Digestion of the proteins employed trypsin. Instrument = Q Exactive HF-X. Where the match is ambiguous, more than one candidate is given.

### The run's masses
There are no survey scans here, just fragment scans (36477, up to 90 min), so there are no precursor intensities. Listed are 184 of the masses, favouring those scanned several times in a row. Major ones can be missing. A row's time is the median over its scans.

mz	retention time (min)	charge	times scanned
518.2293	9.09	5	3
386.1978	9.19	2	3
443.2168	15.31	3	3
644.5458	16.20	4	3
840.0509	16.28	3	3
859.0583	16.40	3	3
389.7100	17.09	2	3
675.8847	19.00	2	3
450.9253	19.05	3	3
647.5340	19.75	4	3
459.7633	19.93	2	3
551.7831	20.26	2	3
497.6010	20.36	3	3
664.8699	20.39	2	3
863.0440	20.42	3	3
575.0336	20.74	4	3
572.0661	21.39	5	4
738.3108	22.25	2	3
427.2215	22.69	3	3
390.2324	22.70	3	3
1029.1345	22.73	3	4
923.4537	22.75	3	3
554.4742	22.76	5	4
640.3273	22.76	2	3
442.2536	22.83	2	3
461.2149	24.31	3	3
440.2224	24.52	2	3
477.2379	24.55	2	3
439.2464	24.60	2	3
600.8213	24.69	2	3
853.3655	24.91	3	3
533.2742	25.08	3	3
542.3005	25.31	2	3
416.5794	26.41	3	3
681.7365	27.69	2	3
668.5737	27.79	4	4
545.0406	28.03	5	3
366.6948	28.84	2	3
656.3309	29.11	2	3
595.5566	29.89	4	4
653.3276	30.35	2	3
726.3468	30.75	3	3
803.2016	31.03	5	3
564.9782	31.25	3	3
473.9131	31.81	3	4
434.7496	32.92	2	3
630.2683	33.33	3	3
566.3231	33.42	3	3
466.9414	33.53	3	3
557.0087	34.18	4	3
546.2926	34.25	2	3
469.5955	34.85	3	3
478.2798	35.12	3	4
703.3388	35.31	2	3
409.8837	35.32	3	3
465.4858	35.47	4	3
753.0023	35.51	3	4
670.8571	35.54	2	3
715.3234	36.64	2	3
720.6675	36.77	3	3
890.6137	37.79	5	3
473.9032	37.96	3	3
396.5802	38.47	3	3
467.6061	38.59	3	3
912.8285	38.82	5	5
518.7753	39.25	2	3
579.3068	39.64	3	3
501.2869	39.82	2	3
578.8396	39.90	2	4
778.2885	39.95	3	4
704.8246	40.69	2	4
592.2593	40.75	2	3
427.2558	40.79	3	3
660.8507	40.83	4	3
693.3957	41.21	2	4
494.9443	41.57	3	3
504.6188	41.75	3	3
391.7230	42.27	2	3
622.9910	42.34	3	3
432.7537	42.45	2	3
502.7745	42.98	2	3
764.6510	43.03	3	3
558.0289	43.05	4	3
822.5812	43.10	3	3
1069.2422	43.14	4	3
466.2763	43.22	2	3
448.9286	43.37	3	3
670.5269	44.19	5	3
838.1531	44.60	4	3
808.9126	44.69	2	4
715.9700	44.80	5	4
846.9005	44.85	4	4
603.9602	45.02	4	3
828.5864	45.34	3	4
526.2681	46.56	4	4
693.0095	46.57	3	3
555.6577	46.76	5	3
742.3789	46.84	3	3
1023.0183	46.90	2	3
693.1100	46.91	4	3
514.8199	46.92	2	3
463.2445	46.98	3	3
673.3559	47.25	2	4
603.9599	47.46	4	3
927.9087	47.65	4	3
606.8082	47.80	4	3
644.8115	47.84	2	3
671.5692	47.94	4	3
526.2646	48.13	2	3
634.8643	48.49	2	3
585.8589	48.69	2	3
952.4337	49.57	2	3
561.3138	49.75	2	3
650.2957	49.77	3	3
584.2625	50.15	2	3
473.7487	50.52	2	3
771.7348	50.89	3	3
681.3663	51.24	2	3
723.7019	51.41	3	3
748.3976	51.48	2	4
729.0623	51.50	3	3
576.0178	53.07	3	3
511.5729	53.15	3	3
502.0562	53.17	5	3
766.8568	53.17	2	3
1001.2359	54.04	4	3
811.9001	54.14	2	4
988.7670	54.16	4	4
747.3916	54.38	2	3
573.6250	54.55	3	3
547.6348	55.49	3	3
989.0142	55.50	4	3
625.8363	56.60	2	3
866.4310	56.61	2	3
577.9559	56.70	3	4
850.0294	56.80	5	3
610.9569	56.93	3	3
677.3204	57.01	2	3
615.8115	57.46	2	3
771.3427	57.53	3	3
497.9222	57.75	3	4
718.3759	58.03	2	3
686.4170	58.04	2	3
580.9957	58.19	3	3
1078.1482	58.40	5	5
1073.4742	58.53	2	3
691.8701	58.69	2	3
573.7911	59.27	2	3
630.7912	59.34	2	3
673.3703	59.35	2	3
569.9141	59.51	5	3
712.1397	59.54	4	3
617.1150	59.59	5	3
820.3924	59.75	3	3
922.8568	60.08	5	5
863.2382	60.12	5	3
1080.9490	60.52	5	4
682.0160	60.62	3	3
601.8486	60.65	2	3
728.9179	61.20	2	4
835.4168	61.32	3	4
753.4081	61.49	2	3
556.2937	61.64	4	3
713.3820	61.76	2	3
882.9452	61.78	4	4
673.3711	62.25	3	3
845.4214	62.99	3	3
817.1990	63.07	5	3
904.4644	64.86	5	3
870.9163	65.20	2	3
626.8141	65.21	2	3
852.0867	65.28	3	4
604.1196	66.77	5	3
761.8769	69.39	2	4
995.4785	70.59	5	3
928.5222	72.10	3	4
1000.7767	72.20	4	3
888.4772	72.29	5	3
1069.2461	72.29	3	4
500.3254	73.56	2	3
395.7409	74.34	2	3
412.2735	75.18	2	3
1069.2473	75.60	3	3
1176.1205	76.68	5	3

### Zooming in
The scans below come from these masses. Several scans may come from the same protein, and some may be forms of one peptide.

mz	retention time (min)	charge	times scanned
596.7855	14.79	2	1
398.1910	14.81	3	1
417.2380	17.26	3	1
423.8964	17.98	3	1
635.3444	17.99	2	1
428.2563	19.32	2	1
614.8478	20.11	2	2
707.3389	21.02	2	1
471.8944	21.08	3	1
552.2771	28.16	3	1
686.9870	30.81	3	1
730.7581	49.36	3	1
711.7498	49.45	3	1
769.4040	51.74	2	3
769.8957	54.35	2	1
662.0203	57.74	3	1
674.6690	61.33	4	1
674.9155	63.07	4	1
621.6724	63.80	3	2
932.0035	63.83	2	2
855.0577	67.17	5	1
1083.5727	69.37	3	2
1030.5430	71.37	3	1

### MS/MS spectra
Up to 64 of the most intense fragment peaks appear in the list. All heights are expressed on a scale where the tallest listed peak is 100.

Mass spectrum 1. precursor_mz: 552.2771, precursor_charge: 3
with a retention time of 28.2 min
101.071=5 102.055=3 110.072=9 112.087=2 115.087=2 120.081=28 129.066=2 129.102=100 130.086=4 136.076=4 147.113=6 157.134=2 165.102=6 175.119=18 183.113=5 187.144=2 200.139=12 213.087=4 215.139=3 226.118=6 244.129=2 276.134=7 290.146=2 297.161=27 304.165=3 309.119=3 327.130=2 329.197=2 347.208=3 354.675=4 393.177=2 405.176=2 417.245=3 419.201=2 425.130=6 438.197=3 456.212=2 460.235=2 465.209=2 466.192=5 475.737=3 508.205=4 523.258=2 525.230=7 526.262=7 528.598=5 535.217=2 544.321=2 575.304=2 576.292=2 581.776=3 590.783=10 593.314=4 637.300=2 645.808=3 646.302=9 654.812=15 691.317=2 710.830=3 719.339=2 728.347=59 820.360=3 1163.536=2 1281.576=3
Interpretation: AKFQETLEDFRDR, firm
Peaks accounted for: {"101.07": "imm Q", "102.06": "imm E", "112.09": "imm R-NH3", "120.08": "imm F", "165.10": "b3-H2O++", "175.12": "y1", "183.11": "b2-NH3", "187.14": "internal TL-CO", "200.14": "b2", "215.14": "internal TL", "276.13": "internal FQ", "290.15": "y2", "297.16": "y4++", "329.20": "b3-H2O", "347.21": "b3", "354.68": "y5++", "405.18": "internal FQE", "419.20": "y6++", "475.74": "y7++", "526.26": "y8++", "528.60": "y12+++", "575.30": "y4-H2O", "576.29": "y4-NH3", "581.78": "y9-H2O++", "590.78": "y9++", "593.31": "y4", "645.81": "y10-H2O++", "646.30": "y10-NH3++", "654.81": "y10++", "691.32": "y5-NH3", "719.34": "y11-H2O++", "728.35": "y11++", "820.36": "y6-NH3", "1163.54": "y9-NH3"}

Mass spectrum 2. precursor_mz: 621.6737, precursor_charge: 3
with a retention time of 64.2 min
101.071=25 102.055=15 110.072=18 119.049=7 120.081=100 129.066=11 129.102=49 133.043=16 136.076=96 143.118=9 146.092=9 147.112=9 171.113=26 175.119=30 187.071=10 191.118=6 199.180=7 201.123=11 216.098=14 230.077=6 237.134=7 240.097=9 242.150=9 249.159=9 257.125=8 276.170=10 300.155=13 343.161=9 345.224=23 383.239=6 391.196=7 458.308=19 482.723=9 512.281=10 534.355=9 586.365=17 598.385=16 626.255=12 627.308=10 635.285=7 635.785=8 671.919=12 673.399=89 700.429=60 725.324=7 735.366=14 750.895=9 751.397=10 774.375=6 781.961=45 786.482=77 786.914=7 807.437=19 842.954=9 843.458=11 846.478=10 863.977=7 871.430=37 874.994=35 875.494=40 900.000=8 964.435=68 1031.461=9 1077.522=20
Interpretation: KSNYELNDILSQLGIR, firm
Peaks accounted for: {"101.07": "imm Q", "102.06": "imm E", "136.08": "imm Y", "175.12": "y1", "343.16": "internal LND", "345.22": "y3", "458.31": "y4", "482.72": "b8++", "586.37": "y5", "673.40": "y6", "735.37": "b6", "786.48": "y7", "964.44": "b8", "1077.52": "b9"}

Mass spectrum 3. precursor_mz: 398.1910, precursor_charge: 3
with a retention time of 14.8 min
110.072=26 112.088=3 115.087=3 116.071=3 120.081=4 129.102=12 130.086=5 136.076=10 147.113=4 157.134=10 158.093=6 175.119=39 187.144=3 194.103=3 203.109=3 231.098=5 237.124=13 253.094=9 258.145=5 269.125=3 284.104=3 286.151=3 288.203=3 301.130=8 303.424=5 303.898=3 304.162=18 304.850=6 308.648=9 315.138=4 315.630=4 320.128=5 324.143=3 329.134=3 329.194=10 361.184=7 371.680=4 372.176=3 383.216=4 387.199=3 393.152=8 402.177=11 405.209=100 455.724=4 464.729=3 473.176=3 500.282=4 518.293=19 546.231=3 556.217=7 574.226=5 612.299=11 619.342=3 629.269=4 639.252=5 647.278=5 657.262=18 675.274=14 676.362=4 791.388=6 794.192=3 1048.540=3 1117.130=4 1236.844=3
Interpretation: TYHDGTITER, firm
Peaks accounted for: {"110.07": "imm H", "112.09": "imm R-NH3", "136.08": "imm Y", "158.09": "y1-NH3", "175.12": "y1", "194.10": "y3-H2O++", "203.11": "y3++", "231.10": "internal TE", "237.12": "a2", "253.09": "internal HD", "286.15": "y2-H2O", "301.13": "internal YH", "304.16": "y2", "329.13": "b6-H2O++", "387.20": "y3-H2O", "402.18": "b3", "405.21": "y3", "455.72": "y8-H2O++", "464.73": "y8++", "473.18": "internal YHDG", "500.28": "y4-H2O", "518.29": "y4", "546.23": "a5", "556.22": "b5-H2O", "574.23": "b5", "619.34": "y5", "647.28": "a6", "657.26": "b6-H2O", "675.27": "b6", "676.36": "y6", "791.39": "y7"}

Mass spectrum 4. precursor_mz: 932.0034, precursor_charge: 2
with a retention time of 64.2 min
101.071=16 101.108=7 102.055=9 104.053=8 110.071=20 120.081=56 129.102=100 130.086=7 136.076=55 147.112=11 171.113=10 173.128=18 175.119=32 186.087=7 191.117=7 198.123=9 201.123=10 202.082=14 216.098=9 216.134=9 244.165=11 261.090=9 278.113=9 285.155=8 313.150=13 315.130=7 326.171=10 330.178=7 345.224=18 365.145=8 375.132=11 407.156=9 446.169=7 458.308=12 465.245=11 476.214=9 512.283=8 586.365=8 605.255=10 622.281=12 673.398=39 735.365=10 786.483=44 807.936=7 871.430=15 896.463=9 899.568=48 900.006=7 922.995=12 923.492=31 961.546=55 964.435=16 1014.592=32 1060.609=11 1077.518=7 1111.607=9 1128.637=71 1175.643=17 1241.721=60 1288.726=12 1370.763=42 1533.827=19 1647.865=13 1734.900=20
Same neutral mass as scan 2, in a different charge state and at about the same time. Shared peaks include that scan's b8, b9, y1, y3, y4, y5, y6 and y7.
Interpretation: KSNYELNDILSQLGIR, firm
Peaks accounted for: {"101.07": "imm Q", "101.11": "a1", "102.06": "imm E", "136.08": "imm Y", "171.11": "internal LG", "173.13": "internal LS-CO", "175.12": "y1", "198.12": "b2-H2O", "201.12": "internal LS", "202.08": "internal SN", "216.10": "internal SQ", "216.13": "b2", "278.11": "internal NY", "313.15": "b3-NH3", "330.18": "b3", "345.22": "y3", "365.15": "internal SNY", "407.16": "internal NYE", "458.31": "y4", "476.21": "b4-NH3", "586.37": "y5", "605.26": "b5-NH3", "622.28": "b5", "673.40": "y6", "735.37": "b6", "786.48": "y7", "899.57": "y8", "923.00": "precursor-H2O++", "923.49": "precursor-NH3++", "964.44": "b8", "1014.59": "y9", "1077.52": "b9", "1111.61": "y10-NH3", "1128.64": "y10", "1241.72": "y11", "1370.76": "y12", "1533.83": "y13", "1647.87": "y14", "1734.90": "y15"}

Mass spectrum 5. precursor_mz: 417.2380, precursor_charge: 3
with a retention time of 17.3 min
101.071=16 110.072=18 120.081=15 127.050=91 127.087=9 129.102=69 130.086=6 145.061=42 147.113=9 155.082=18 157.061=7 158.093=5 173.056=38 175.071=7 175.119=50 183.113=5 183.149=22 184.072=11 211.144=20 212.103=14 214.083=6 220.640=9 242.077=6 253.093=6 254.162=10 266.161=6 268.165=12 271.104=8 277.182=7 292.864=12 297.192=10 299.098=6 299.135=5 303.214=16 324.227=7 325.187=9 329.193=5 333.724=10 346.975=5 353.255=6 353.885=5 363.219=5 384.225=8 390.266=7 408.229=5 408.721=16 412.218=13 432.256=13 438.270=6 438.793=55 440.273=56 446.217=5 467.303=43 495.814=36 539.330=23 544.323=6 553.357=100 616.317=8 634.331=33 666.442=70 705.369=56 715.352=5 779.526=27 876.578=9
Interpretation: GDSGGPLIIHKR, firm
Peaks accounted for: {"110.07": "imm H", "127.09": "internal GP-CO", "145.06": "a2", "155.08": "internal GP", "158.09": "y1-NH3", "173.06": "b2", "175.12": "y1", "183.15": "internal PL-CO", "211.14": "internal PL", "212.10": "internal GGP", "220.64": "y3++", "242.08": "b3-H2O", "266.16": "internal HK", "268.17": "internal GPL", "277.18": "y4++", "299.10": "b4-H2O", "299.14": "internal SGGP", "303.21": "y2", "324.23": "internal PLI", "325.19": "internal GGPL", "333.72": "y5++", "390.27": "y6++", "438.79": "y7++", "440.27": "y3", "467.30": "y8++", "495.81": "y9++", "539.33": "y10++", "553.36": "y4", "666.44": "y5", "779.53": "y6", "876.58": "y7"}

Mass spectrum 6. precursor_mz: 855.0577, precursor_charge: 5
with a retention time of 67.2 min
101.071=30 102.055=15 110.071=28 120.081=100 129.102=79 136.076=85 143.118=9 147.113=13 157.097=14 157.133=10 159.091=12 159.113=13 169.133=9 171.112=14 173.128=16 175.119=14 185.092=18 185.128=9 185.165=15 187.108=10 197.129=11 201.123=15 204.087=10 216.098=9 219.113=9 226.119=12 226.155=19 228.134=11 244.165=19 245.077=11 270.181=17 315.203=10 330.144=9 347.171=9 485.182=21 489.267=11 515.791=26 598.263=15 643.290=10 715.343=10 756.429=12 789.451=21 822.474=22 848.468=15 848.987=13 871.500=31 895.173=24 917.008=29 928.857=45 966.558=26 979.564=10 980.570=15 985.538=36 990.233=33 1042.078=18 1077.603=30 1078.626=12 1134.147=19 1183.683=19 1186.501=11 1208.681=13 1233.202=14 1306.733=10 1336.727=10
Interpretation: EMQGGLVGSDETVALTAFVVIALHHGLAVLPDKNSEQLRR, good
Peaks accounted for: {"101.07": "imm Q", "102.06": "a1", "110.07": "imm H", "120.08": "imm F", "129.10": "internal VG-CO", "143.12": "internal GL-CO", "157.10": "internal VG", "157.13": "internal AL-CO", "171.11": "internal GL", "173.13": "internal TV-CO", "175.12": "y1", "185.13": "internal AL", "201.12": "internal TV", "219.11": "internal AF", "228.13": "internal GGL", "245.08": "internal DE", "270.18": "internal GLV", "485.18": "b5-H2O", "515.79": "y8++", "598.26": "b6-H2O", "715.34": "b7", "756.43": "y20+++", "789.45": "y21+++", "822.47": "y22+++", "848.47": "y15++", "871.50": "y23+++", "895.17": "y24+++", "917.01": "y16++", "928.86": "y25+++", "966.56": "y26+++", "985.54": "y17++", "990.23": "y27+++", "1042.08": "y18++", "1077.60": "y19++", "1134.15": "y20++", "1183.68": "y21++", "1186.50": "b12-H2O", "1233.20": "y22++", "1306.73": "y23++"}

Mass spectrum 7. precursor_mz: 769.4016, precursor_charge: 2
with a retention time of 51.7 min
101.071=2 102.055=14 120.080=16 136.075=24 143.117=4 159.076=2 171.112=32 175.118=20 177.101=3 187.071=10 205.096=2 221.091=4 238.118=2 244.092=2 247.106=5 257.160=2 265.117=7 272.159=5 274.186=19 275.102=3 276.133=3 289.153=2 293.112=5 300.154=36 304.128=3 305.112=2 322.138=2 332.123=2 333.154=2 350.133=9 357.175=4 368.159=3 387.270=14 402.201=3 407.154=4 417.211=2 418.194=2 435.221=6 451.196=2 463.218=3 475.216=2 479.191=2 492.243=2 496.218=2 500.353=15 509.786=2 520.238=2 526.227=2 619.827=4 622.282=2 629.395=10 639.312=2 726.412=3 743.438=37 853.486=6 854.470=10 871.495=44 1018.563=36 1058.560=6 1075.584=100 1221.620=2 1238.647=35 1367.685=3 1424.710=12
Interpretation: LGEYGFQNELIVR, firm
Peaks accounted for: {"101.07": "imm Q", "102.06": "imm E", "120.08": "imm F", "136.08": "imm Y", "143.12": "a2", "159.08": "internal GE-CO", "171.11": "b2", "175.12": "y1", "177.10": "internal GF-CO", "187.07": "internal GE", "205.10": "internal GF", "221.09": "internal YG", "244.09": "internal NE", "257.16": "y2-NH3", "265.12": "internal EY-CO", "272.16": "a3", "274.19": "y2", "275.10": "internal EY-H2O", "276.13": "internal FQ", "293.11": "internal EY", "300.15": "b3", "332.12": "internal GEY-H2O", "333.15": "internal GFQ", "350.13": "internal GEY", "357.18": "internal NEL", "368.16": "internal YGF", "387.27": "y3", "407.15": "internal GEYG", "435.22": "a4", "463.22": "b4", "492.24": "a5", "496.22": "internal YGFQ", "500.35": "y4", "509.79": "y8++", "520.24": "b5", "619.83": "y10++", "629.40": "y5", "726.41": "y6-NH3", "743.44": "y6", "853.49": "y7-H2O", "854.47": "y7-NH3", "871.50": "y7", "1018.56": "y8", "1058.56": "y9-NH3", "1075.58": "y9", "1221.62": "y10-NH3", "1238.65": "y10", "1367.69": "y11", "1424.71": "y12"}

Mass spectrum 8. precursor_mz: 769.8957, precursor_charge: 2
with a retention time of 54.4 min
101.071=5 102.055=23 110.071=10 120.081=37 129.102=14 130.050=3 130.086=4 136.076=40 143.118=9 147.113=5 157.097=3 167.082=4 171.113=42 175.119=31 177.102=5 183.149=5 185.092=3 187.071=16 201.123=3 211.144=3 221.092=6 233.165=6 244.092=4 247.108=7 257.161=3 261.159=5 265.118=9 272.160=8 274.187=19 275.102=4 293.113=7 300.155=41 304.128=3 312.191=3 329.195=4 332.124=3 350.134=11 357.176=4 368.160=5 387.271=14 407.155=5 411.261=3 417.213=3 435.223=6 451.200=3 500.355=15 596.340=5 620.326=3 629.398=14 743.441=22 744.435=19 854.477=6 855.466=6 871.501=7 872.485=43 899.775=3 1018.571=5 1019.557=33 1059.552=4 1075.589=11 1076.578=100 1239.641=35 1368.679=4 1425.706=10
Compared with scan 7, the neutral mass is about 0.99 Da heavier. Recurring here: that scan's b2, b3, y1, y2, y3, y4 and y5. Moved by the same mass: that scan's y6 to 744.44, y7 to 872.49, y8 to 1019.56, y9 to 1076.58, y10 to 1239.64.
Interpretation: LGEYGFQN(+0.98)ELIVR, tentative / LGEYGFQ(+0.98)NELIVR, tentative
Fragments explained for the first candidate: {"101.07": "imm Q", "102.06": "imm E", "120.08": "imm F", "136.08": "imm Y", "143.12": "a2", "171.11": "b2", "175.12": "y1", "187.07": "internal GE", "221.09": "internal YG", "244.09": "internal QN(+0.98)", "257.16": "y2-NH3", "265.12": "internal EY-CO", "272.16": "a3", "274.19": "y2", "275.10": "internal EY-H2O", "293.11": "internal EY", "300.16": "b3", "332.12": "internal GEY-H2O", "350.13": "internal GEY", "368.16": "internal YGF", "387.27": "y3", "407.16": "internal GEYG", "500.36": "y4", "620.33": "y10++", "629.40": "y5", "744.44": "y6", "854.48": "y7-H2O", "855.47": "y7-NH3", "872.49": "y7", "1019.56": "y8", "1059.55": "y9-NH3", "1076.58": "y9", "1239.64": "y10", "1368.68": "y11", "1425.71": "y12"}

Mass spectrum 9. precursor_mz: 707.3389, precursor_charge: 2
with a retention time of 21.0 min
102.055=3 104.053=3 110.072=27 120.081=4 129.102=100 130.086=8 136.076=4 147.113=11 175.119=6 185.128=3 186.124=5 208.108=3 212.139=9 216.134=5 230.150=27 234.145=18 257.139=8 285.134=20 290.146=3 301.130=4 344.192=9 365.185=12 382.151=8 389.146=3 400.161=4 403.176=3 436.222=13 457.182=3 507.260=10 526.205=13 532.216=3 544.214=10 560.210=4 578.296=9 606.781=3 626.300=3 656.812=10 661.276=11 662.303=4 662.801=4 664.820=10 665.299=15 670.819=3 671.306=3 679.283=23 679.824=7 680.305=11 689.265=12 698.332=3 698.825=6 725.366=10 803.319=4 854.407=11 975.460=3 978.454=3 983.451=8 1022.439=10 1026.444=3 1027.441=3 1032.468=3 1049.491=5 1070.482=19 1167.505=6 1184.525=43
Interpretation: TKNSEEFAAAMSK, firm
Peaks accounted for: {"102.06": "imm E", "104.05": "imm M", "120.08": "imm F", "129.10": "y1-H2O", "130.09": "y1-NH3", "147.11": "y1", "212.14": "b2-H2O", "216.13": "y2-H2O", "230.15": "b2", "234.15": "y2", "344.19": "b3", "365.19": "y3", "436.22": "y4", "507.26": "y5", "578.30": "y6", "656.81": "y12++", "671.31": "b6-H2O", "698.33": "precursor-H2O++", "698.83": "precursor-NH3++", "725.37": "y7", "854.41": "y8", "978.45": "b9", "983.45": "y9", "1032.47": "b10-NH3", "1049.49": "b10", "1070.48": "y10", "1167.51": "y11-NH3", "1184.53": "y11"}

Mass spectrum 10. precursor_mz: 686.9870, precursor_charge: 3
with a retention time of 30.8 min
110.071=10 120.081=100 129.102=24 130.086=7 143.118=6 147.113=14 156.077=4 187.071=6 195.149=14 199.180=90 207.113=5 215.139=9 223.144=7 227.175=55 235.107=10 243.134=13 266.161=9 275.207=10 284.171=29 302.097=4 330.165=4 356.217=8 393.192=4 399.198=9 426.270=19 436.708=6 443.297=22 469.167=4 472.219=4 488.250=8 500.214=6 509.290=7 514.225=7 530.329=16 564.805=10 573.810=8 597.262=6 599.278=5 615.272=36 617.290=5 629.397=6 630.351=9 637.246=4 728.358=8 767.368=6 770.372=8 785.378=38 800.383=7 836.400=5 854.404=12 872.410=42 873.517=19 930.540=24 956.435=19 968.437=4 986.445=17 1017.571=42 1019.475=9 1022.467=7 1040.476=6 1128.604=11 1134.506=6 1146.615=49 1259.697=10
Interpretation: K(+162.05)IFTSDADFSGITDDHK, fair
Peaks accounted for: {"110.07": "imm H", "120.08": "imm F", "129.10": "y1-H2O", "130.09": "y1-NH3", "147.11": "y1", "266.16": "y2-H2O", "284.17": "y2", "302.10": "internal DAD", "330.17": "internal ITD", "393.19": "y7++", "399.20": "y3", "436.71": "y8++", "469.17": "internal TDDH", "514.23": "y4", "597.26": "y5-H2O", "615.27": "y5", "728.36": "y6", "767.37": "y7-H2O", "785.38": "y7", "836.40": "b6-H2O", "872.41": "y8", "1019.48": "y9", "1022.47": "b8-H2O", "1040.48": "b8", "1134.51": "y10"}

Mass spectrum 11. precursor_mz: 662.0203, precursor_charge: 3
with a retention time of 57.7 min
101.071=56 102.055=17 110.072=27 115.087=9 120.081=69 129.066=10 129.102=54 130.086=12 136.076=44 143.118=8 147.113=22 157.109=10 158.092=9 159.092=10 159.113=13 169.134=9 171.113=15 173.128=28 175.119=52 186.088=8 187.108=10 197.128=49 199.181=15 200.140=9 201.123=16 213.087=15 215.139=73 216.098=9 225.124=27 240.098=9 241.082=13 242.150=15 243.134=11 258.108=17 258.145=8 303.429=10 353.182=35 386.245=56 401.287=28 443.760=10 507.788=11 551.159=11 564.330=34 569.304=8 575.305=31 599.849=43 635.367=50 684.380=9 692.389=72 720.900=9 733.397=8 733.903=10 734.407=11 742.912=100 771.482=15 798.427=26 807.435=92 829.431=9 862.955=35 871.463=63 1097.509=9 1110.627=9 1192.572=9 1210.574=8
Interpretation: ELQETNAALQDVRDLLR, firm
Peaks accounted for: {"101.07": "imm Q", "102.06": "a1", "157.11": "y1-H2O", "158.09": "y1-NH3", "175.12": "y1", "186.09": "internal NA", "215.14": "a2", "216.10": "internal TN", "225.12": "b2-H2O", "240.10": "internal QE-H2O", "242.15": "internal LQ", "243.13": "b2", "258.11": "internal QE", "353.18": "b3-H2O", "386.25": "y6++", "401.29": "y3", "443.76": "y7++", "507.79": "y8++", "564.33": "y9++", "599.85": "y10++", "635.37": "y11++", "692.39": "y12++", "733.90": "y13-H2O++", "734.41": "y13-H2O++ isotope", "742.91": "y13++", "771.48": "y6", "798.43": "y14-H2O++", "807.44": "y14++", "862.96": "y15-NH3++", "871.46": "y15++", "1110.63": "y9-NH3"}

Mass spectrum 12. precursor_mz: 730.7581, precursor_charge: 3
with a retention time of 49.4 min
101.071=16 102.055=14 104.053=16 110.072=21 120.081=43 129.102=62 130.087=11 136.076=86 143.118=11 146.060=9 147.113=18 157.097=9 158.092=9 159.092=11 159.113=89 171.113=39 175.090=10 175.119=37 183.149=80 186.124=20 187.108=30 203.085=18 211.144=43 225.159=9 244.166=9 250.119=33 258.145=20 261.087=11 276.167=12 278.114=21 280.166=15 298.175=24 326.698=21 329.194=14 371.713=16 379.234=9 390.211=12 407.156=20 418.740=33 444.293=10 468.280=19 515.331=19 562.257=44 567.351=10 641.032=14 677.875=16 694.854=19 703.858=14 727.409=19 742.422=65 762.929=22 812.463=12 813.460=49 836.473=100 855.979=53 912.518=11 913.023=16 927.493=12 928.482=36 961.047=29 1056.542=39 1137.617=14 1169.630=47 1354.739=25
Interpretation: IGVPLSVAVK(+57.02)LQDAPSGQVVR, good
Peaks accounted for: {"101.07": "imm Q", "143.12": "a2", "158.09": "y1-NH3", "171.11": "b2", "175.12": "y1", "258.15": "internal SVA", "280.17": "internal PLS-H2O", "298.18": "internal PLS", "371.71": "y7++", "468.28": "internal PLSVA", "567.35": "b6", "641.03": "y18+++", "677.88": "y12++", "727.41": "y13++", "742.42": "y7", "762.93": "y14++", "812.46": "y15++", "813.46": "y8", "836.47": "b17-H2O++", "855.98": "y16++", "912.52": "y17++", "913.02": "y17++ isotope", "928.48": "y9", "961.05": "y18++", "1056.54": "y10", "1169.63": "y11", "1354.74": "y12"}

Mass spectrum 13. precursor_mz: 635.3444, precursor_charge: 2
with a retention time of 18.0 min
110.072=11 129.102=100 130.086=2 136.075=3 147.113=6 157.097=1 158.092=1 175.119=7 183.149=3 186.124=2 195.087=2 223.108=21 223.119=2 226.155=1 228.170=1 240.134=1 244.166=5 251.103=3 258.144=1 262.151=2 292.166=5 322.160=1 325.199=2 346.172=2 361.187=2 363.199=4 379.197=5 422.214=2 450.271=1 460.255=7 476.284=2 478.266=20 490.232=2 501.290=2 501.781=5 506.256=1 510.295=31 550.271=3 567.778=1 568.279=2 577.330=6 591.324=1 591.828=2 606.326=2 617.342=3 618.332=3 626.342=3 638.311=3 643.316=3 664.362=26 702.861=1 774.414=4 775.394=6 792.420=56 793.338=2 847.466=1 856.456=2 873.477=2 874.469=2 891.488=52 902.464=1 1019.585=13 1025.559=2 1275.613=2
Interpretation: SYKVQSTITSR, firm
Peaks accounted for: {"136.08": "imm Y", "158.09": "y1-NH3", "175.12": "y1", "223.11": "a2", "228.17": "internal KV", "251.10": "b2", "262.15": "y2", "292.17": "internal YK", "346.17": "y3-NH3", "361.19": "b3-H2O", "363.20": "y3", "379.20": "b3", "450.27": "a4", "460.26": "b4-H2O", "476.28": "y4", "478.27": "b4", "501.29": "y9-H2O++", "501.78": "y9-NH3++", "510.30": "y9++", "577.33": "y5", "591.83": "y10++", "606.33": "b5", "626.34": "precursor-H2O++", "664.36": "y6", "774.41": "y7-H2O", "775.39": "y7-NH3", "792.42": "y7", "873.48": "y8-H2O", "874.47": "y8-NH3", "891.49": "y8", "1019.59": "y9"}

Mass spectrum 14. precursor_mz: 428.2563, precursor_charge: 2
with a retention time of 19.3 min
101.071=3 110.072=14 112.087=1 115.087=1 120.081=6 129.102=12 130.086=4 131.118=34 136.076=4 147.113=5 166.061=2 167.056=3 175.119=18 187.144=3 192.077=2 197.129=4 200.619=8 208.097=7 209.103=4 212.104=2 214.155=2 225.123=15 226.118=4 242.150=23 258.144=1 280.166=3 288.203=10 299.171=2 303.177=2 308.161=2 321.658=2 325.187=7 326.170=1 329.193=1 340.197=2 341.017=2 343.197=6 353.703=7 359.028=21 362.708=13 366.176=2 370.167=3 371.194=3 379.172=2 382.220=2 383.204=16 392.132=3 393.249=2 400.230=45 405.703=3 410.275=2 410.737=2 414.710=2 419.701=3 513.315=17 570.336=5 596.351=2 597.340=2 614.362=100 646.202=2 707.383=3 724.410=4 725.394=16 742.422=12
Interpretation: LQTLPQR, firm
Peaks accounted for: {"101.07": "imm Q", "112.09": "imm R-NH3", "175.12": "y1", "214.16": "a2", "225.12": "b2-NH3", "226.12": "internal PQ", "242.15": "b2", "299.17": "y5-NH3++", "303.18": "y2", "325.19": "b3-H2O", "326.17": "b3-NH3", "343.20": "b3", "362.71": "y6-H2O++", "382.22": "y3-H2O", "383.20": "y3-NH3", "400.23": "y3", "513.32": "y4", "596.35": "y5-H2O", "597.34": "y5-NH3", "614.36": "y5", "724.41": "y6-H2O", "725.39": "y6-NH3", "742.42": "y6"}

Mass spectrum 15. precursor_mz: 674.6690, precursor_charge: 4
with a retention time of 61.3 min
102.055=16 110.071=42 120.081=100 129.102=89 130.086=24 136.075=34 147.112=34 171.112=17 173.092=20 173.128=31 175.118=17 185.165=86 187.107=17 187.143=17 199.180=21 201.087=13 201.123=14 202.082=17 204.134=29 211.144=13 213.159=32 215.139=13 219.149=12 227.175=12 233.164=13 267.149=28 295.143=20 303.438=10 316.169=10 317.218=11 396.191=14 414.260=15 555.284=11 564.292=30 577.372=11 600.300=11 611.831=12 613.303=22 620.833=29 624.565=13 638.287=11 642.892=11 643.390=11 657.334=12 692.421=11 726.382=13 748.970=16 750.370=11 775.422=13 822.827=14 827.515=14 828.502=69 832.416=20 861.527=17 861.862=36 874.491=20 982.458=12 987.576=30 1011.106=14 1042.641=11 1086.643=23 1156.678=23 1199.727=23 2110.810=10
Interpretation: IVFNRPFLVLIVKNSKHILFLGK, firm
Peaks accounted for: {"110.07": "imm H", "120.08": "imm F", "129.10": "y1-H2O", "130.09": "y1-NH3", "147.11": "y1", "171.11": "internal LG", "185.17": "a2", "187.11": "y2-NH3", "199.18": "internal LI-CO", "202.08": "internal NS", "204.13": "y2", "213.16": "b2", "227.18": "internal LI", "317.22": "y3", "414.26": "y7++", "577.37": "y5", "642.89": "y11++", "643.39": "y11++ isotope", "692.42": "y12++", "748.97": "y13++", "827.52": "y7", "828.50": "y21+++", "861.53": "y22+++", "861.86": "y22+++ isotope", "874.49": "b7", "987.58": "b8", "1042.64": "y9", "1086.64": "b9", "1156.68": "y10", "1199.73": "b10"}

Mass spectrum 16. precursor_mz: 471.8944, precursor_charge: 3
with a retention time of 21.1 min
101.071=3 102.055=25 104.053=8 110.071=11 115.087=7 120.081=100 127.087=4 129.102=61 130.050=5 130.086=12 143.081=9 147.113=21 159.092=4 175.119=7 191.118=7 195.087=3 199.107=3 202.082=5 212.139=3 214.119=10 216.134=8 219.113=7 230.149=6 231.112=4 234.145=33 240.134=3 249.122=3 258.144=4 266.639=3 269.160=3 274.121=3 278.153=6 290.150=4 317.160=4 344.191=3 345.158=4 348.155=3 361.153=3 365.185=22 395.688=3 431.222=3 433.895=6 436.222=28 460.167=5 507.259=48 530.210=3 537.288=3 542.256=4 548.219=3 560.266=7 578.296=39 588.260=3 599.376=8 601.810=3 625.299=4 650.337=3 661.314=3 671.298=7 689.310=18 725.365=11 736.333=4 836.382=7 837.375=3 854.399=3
Same neutral mass as scan 9, at another charge and at about the same time. Recurring here: that scan's y1, y2, y3, y4, y5, y6, y7 and y8.
Interpretation: TKNSEEFAAAMSK, firm
Peaks accounted for: {"102.06": "imm E", "104.05": "imm M", "115.09": "internal AA-CO", "120.08": "imm F", "129.10": "y1-H2O", "130.09": "y1-NH3", "143.08": "internal AA", "147.11": "y1", "191.12": "internal FA-CO", "202.08": "internal NS", "212.14": "b2-H2O", "214.12": "internal AAA", "216.13": "y2-H2O", "219.11": "internal FA", "230.15": "b2", "234.15": "y2", "274.12": "internal AAM", "290.15": "internal FAA", "344.19": "b3", "345.16": "b6++", "348.16": "y3-NH3", "361.15": "internal AAMS", "365.19": "y3", "431.22": "b4", "436.22": "y4", "460.17": "internal NSEE", "507.26": "y5", "542.26": "b5-H2O", "560.27": "b5", "578.30": "y6", "661.31": "a6", "671.30": "b6-H2O", "689.31": "b6", "725.37": "y7", "836.38": "b7", "837.38": "y8-NH3", "854.40": "y8"}

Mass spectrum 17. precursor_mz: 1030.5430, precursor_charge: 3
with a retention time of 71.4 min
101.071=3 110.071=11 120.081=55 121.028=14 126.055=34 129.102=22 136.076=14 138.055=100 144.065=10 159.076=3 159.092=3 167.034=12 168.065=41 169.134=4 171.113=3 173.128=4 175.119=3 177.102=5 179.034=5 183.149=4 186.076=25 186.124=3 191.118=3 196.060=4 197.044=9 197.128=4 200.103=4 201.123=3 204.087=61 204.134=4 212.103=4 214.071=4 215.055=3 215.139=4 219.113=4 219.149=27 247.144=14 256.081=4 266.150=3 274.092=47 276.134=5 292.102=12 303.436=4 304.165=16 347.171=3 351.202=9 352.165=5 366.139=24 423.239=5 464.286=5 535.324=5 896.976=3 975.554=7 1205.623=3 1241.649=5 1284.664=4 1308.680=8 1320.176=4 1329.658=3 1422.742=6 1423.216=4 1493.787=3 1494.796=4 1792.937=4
Interpretation: VFGFASADLFEIGLEGKGFEPTLEALFGK, good
Peaks accounted for: {"120.08": "imm F", "129.10": "y1-H2O", "186.12": "y2-H2O", "204.13": "y2", "219.15": "a2", "247.14": "b2", "276.13": "internal GFA", "304.17": "b3", "351.20": "y3", "352.17": "internal FGF", "464.29": "y4", "535.32": "y5", "896.98": "y17++", "975.55": "y9", "1205.62": "y22++", "1284.66": "y24++", "1308.68": "y12", "1320.18": "y25++", "1493.79": "y14", "1494.80": "y14 isotope", "1792.94": "y17"}

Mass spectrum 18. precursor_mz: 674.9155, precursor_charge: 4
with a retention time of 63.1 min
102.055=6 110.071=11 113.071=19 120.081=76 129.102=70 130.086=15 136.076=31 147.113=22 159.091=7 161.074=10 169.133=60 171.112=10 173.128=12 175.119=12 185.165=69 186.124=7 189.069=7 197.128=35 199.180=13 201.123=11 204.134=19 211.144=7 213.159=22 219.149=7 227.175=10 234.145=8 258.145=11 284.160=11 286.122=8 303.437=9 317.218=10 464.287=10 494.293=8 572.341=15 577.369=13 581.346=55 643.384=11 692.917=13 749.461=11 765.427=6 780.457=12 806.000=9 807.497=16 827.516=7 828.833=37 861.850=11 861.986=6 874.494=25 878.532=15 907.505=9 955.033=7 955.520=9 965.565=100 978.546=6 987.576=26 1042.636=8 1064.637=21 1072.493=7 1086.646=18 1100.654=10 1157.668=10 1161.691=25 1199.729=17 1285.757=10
Compared with scan 15, this peptide measures about 0.99 Da heavier. Shared peaks include that scan's b9, b10, y1, y2, y3, y5, y7 and y9. Moved by the same mass, divided by the ion's charge: scan 15's y10 to 1157.67, y11++ to 643.38, y12++ to 692.92, y13++ to 749.46, y21+++ to 828.83.
Interpretation: IVFNRPFLVLIVKN(+0.98)SKHILFLGK, firm
Peaks accounted for: {"110.07": "imm H", "120.08": "imm F", "129.10": "y1-H2O", "130.09": "y1-NH3", "147.11": "y1", "171.11": "internal LG", "185.17": "a2", "186.12": "y2-H2O", "199.18": "internal LI-CO", "204.13": "y2", "213.16": "b2", "227.18": "internal LI", "317.22": "y3", "464.29": "y4", "494.29": "b8++", "577.37": "y5", "581.35": "b15+++", "643.38": "y11++", "692.92": "y12++", "749.46": "y13++", "806.00": "y14++", "827.52": "y7", "828.83": "y21+++", "861.85": "y22+++", "874.49": "b7", "987.58": "b8", "1042.64": "y9", "1086.65": "b9", "1157.67": "y10", "1199.73": "b10", "1285.76": "y11"}

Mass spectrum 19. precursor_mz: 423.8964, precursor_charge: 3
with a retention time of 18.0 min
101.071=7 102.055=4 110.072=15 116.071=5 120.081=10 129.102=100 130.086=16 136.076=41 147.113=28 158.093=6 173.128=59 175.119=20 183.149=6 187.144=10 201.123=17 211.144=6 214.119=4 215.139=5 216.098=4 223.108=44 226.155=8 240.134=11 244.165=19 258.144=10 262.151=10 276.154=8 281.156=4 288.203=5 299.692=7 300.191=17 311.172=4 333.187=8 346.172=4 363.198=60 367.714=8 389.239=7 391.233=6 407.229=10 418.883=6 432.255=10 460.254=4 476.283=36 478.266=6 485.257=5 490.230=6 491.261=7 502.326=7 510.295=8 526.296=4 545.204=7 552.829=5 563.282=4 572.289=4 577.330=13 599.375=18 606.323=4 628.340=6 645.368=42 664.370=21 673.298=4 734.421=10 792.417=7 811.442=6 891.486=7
Same neutral mass as scan 13, in a different charge state and at about the same time. Shared peaks include that scan's y1, y2, y3, y4, y5, y7, y8 and y9++.
Interpretation: SYKVQSTITSR, firm
Peaks accounted for: {"101.07": "imm Q", "136.08": "imm Y", "158.09": "y1-NH3", "175.12": "y1", "223.11": "a2", "262.15": "y2", "346.17": "y3-NH3", "363.20": "y3", "391.23": "internal YKV", "460.25": "b4-H2O", "476.28": "y4", "478.27": "b4", "510.30": "y9++", "577.33": "y5", "606.32": "b5", "792.42": "y7", "891.49": "y8"}

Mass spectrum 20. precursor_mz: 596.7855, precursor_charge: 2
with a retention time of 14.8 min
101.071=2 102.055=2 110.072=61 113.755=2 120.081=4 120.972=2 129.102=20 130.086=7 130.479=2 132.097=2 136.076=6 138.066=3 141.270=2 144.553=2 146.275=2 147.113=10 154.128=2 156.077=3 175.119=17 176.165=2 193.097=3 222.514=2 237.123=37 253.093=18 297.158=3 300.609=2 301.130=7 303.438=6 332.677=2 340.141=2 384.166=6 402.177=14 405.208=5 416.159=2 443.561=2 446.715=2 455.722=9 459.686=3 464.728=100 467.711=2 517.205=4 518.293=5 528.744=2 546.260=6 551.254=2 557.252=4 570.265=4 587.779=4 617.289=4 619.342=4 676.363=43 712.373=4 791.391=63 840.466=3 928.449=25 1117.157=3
Same neutral mass as scan 3, in a different charge state and at about the same time. The peaks in common include scan 3's b3, y1, y3, y4, y5, y6, y7 and y8++.
Interpretation: TYHDGTITER, firm
Peaks accounted for: {"102.06": "imm E", "110.07": "imm H", "136.08": "imm Y", "175.12": "y1", "237.12": "a2", "253.09": "internal HD", "301.13": "internal YH", "384.17": "b3-H2O", "402.18": "b3", "405.21": "y3", "416.16": "internal YHD", "455.72": "y8-H2O++", "464.73": "y8++", "517.21": "b4", "518.29": "y4", "546.26": "y9++", "587.78": "precursor-H2O++", "619.34": "y5", "676.36": "y6", "791.39": "y7", "928.45": "y8"}

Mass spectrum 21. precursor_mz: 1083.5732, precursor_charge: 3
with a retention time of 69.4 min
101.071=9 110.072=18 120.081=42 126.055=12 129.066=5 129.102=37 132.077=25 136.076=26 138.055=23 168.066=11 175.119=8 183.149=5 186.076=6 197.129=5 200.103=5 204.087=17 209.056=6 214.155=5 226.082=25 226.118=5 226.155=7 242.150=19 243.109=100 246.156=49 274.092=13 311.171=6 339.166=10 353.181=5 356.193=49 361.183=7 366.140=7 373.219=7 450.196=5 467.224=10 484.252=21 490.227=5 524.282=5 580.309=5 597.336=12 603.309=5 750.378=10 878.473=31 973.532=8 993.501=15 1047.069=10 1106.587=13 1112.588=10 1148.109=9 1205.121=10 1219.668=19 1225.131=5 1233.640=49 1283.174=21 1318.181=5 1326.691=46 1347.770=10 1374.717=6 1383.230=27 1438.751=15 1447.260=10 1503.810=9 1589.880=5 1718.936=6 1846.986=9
Interpretation: NQLQLSVGNAMFVQEELKLLDKFIEDAR, firm
Peaks accounted for: {"101.07": "imm Q", "120.08": "imm F", "175.12": "y1", "214.16": "internal QL-CO", "226.08": "b2-NH3", "242.15": "internal QL", "243.11": "b2", "246.16": "y2", "339.17": "b3-NH3", "356.19": "b3", "361.18": "y3", "467.22": "b4-NH3", "484.25": "b4", "490.23": "y4", "580.31": "b5-NH3", "597.34": "b5", "603.31": "y5", "750.38": "y6", "878.47": "y7", "973.53": "y16++", "993.50": "y8", "1047.07": "y17++", "1106.59": "y9", "1112.59": "y18++", "1148.11": "y19++", "1205.12": "y20++", "1219.67": "y10", "1225.13": "y21-NH3++", "1233.64": "y21++", "1283.17": "y22++", "1318.18": "y23-NH3++", "1326.69": "y23++", "1347.77": "y11", "1374.72": "y24-NH3++", "1383.23": "y24++", "1438.75": "y25-NH3++", "1447.26": "y25++", "1503.81": "y26++", "1589.88": "y13", "1718.94": "y14", "1846.99": "y15"}

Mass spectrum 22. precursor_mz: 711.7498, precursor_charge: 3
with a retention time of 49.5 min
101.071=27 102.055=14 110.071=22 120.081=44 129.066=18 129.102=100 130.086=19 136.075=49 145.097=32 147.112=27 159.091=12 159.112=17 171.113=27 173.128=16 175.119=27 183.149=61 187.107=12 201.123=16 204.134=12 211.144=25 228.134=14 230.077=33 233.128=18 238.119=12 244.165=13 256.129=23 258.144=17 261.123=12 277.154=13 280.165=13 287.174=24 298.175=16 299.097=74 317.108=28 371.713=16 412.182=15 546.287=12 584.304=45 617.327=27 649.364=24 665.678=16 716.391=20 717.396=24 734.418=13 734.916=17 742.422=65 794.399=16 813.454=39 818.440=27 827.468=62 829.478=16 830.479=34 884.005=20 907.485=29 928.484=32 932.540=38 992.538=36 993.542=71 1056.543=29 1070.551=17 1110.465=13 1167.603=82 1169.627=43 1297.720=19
Relative to scan 12, this peptide measures about 57.02 Da lighter. The peaks in common include scan 12's b2, y1, y7, y7++, y8, y9, y10 and y11. Shifted by that mass, divided by the ion's charge: that scan's y12 to 1297.72, y12++ to 649.36, y14++ to 734.42, y16++ to 827.47, y17++ to 884.01.
Interpretation: IGVPLSVAVKLQDAPSGQVVR, firm
Peaks accounted for: {"101.07": "imm Q", "171.11": "b2", "175.12": "y1", "238.12": "internal APS-H2O", "256.13": "internal APS", "258.14": "internal SVA", "280.17": "internal PLS-H2O", "298.18": "internal PLS", "371.71": "y7++", "412.18": "internal QDAP", "649.36": "y12++", "734.42": "y14++", "734.92": "y14++ isotope", "742.42": "y7", "813.45": "y8", "827.47": "y16++", "884.01": "y17++", "928.48": "y9", "932.54": "y18++", "1056.54": "y10", "1169.63": "y11", "1297.72": "y12"}

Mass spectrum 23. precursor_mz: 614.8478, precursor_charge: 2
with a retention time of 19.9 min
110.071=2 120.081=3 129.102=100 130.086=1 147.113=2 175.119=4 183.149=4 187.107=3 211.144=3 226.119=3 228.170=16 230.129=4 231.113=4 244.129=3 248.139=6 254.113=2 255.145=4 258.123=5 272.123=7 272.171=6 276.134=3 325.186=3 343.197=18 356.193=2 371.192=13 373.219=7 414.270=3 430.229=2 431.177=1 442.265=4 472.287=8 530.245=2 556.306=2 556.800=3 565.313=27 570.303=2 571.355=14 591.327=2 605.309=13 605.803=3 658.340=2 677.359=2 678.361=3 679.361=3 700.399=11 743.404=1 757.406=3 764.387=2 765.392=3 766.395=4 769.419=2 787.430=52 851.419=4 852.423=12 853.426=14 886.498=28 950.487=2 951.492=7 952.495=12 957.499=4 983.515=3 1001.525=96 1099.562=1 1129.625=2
Interpretation: VKDVSEVVTPR, firm
Peaks accounted for: {"175.12": "y1", "187.11": "internal VS", "211.14": "b2-NH3", "228.17": "b2", "244.13": "internal KD", "255.15": "y2-NH3", "272.17": "y2", "325.19": "b3-H2O", "343.20": "b3", "356.19": "y3-NH3", "373.22": "y3", "414.27": "a4", "430.23": "internal KDVS", "431.18": "internal DVSE", "442.27": "b4", "472.29": "y4", "556.31": "y10-H2O++", "556.80": "y10-NH3++", "565.31": "y10++", "571.36": "y5", "658.34": "b6", "700.40": "y6", "757.41": "b7", "769.42": "y7-H2O", "787.43": "y7", "886.50": "y8", "983.52": "y9-H2O", "1001.53": "y9", "1129.63": "y10"}

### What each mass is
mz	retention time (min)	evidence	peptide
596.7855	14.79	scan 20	TYHDGTITER
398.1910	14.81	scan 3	TYHDGTITER
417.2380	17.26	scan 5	GDSGGPLIIHKR
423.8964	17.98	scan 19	SYKVQSTITSR
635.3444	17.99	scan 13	SYKVQSTITSR
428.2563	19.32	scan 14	LQTLPQR
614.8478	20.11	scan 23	VKDVSEVVTPR
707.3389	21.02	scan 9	TKNSEEFAAAMSK
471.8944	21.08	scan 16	TKNSEEFAAAMSK
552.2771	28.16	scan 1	AKFQETLEDFRDR
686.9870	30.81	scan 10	K(+162.05)IFTSDADFSGITDDHK (uncertain)
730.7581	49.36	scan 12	IGVPLSVAVK(+57.02)LQDAPSGQVVR
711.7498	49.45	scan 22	IGVPLSVAVKLQDAPSGQVVR
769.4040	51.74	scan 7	LGEYGFQNELIVR
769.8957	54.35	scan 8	LGEYGFQN(+0.98)ELIVR (site uncertain)
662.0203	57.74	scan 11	ELQETNAALQDVRDLLR
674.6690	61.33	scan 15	IVFNRPFLVLIVKNSKHILFLGK
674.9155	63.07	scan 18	IVFNRPFLVLIVKN(+0.98)SKHILFLGK
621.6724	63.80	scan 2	KSNYELNDILSQLGIR
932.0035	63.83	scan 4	KSNYELNDILSQLGIR
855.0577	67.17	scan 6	EMQGGLVGSDETVALTAFVVIALHHGLAVLPDKNSEQLRR
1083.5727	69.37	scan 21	NQLQLSVGNAMFVQEELKLLDKFIEDAR
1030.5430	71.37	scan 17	VFGFASADLFEIGLEGKGFEPTLEALFGK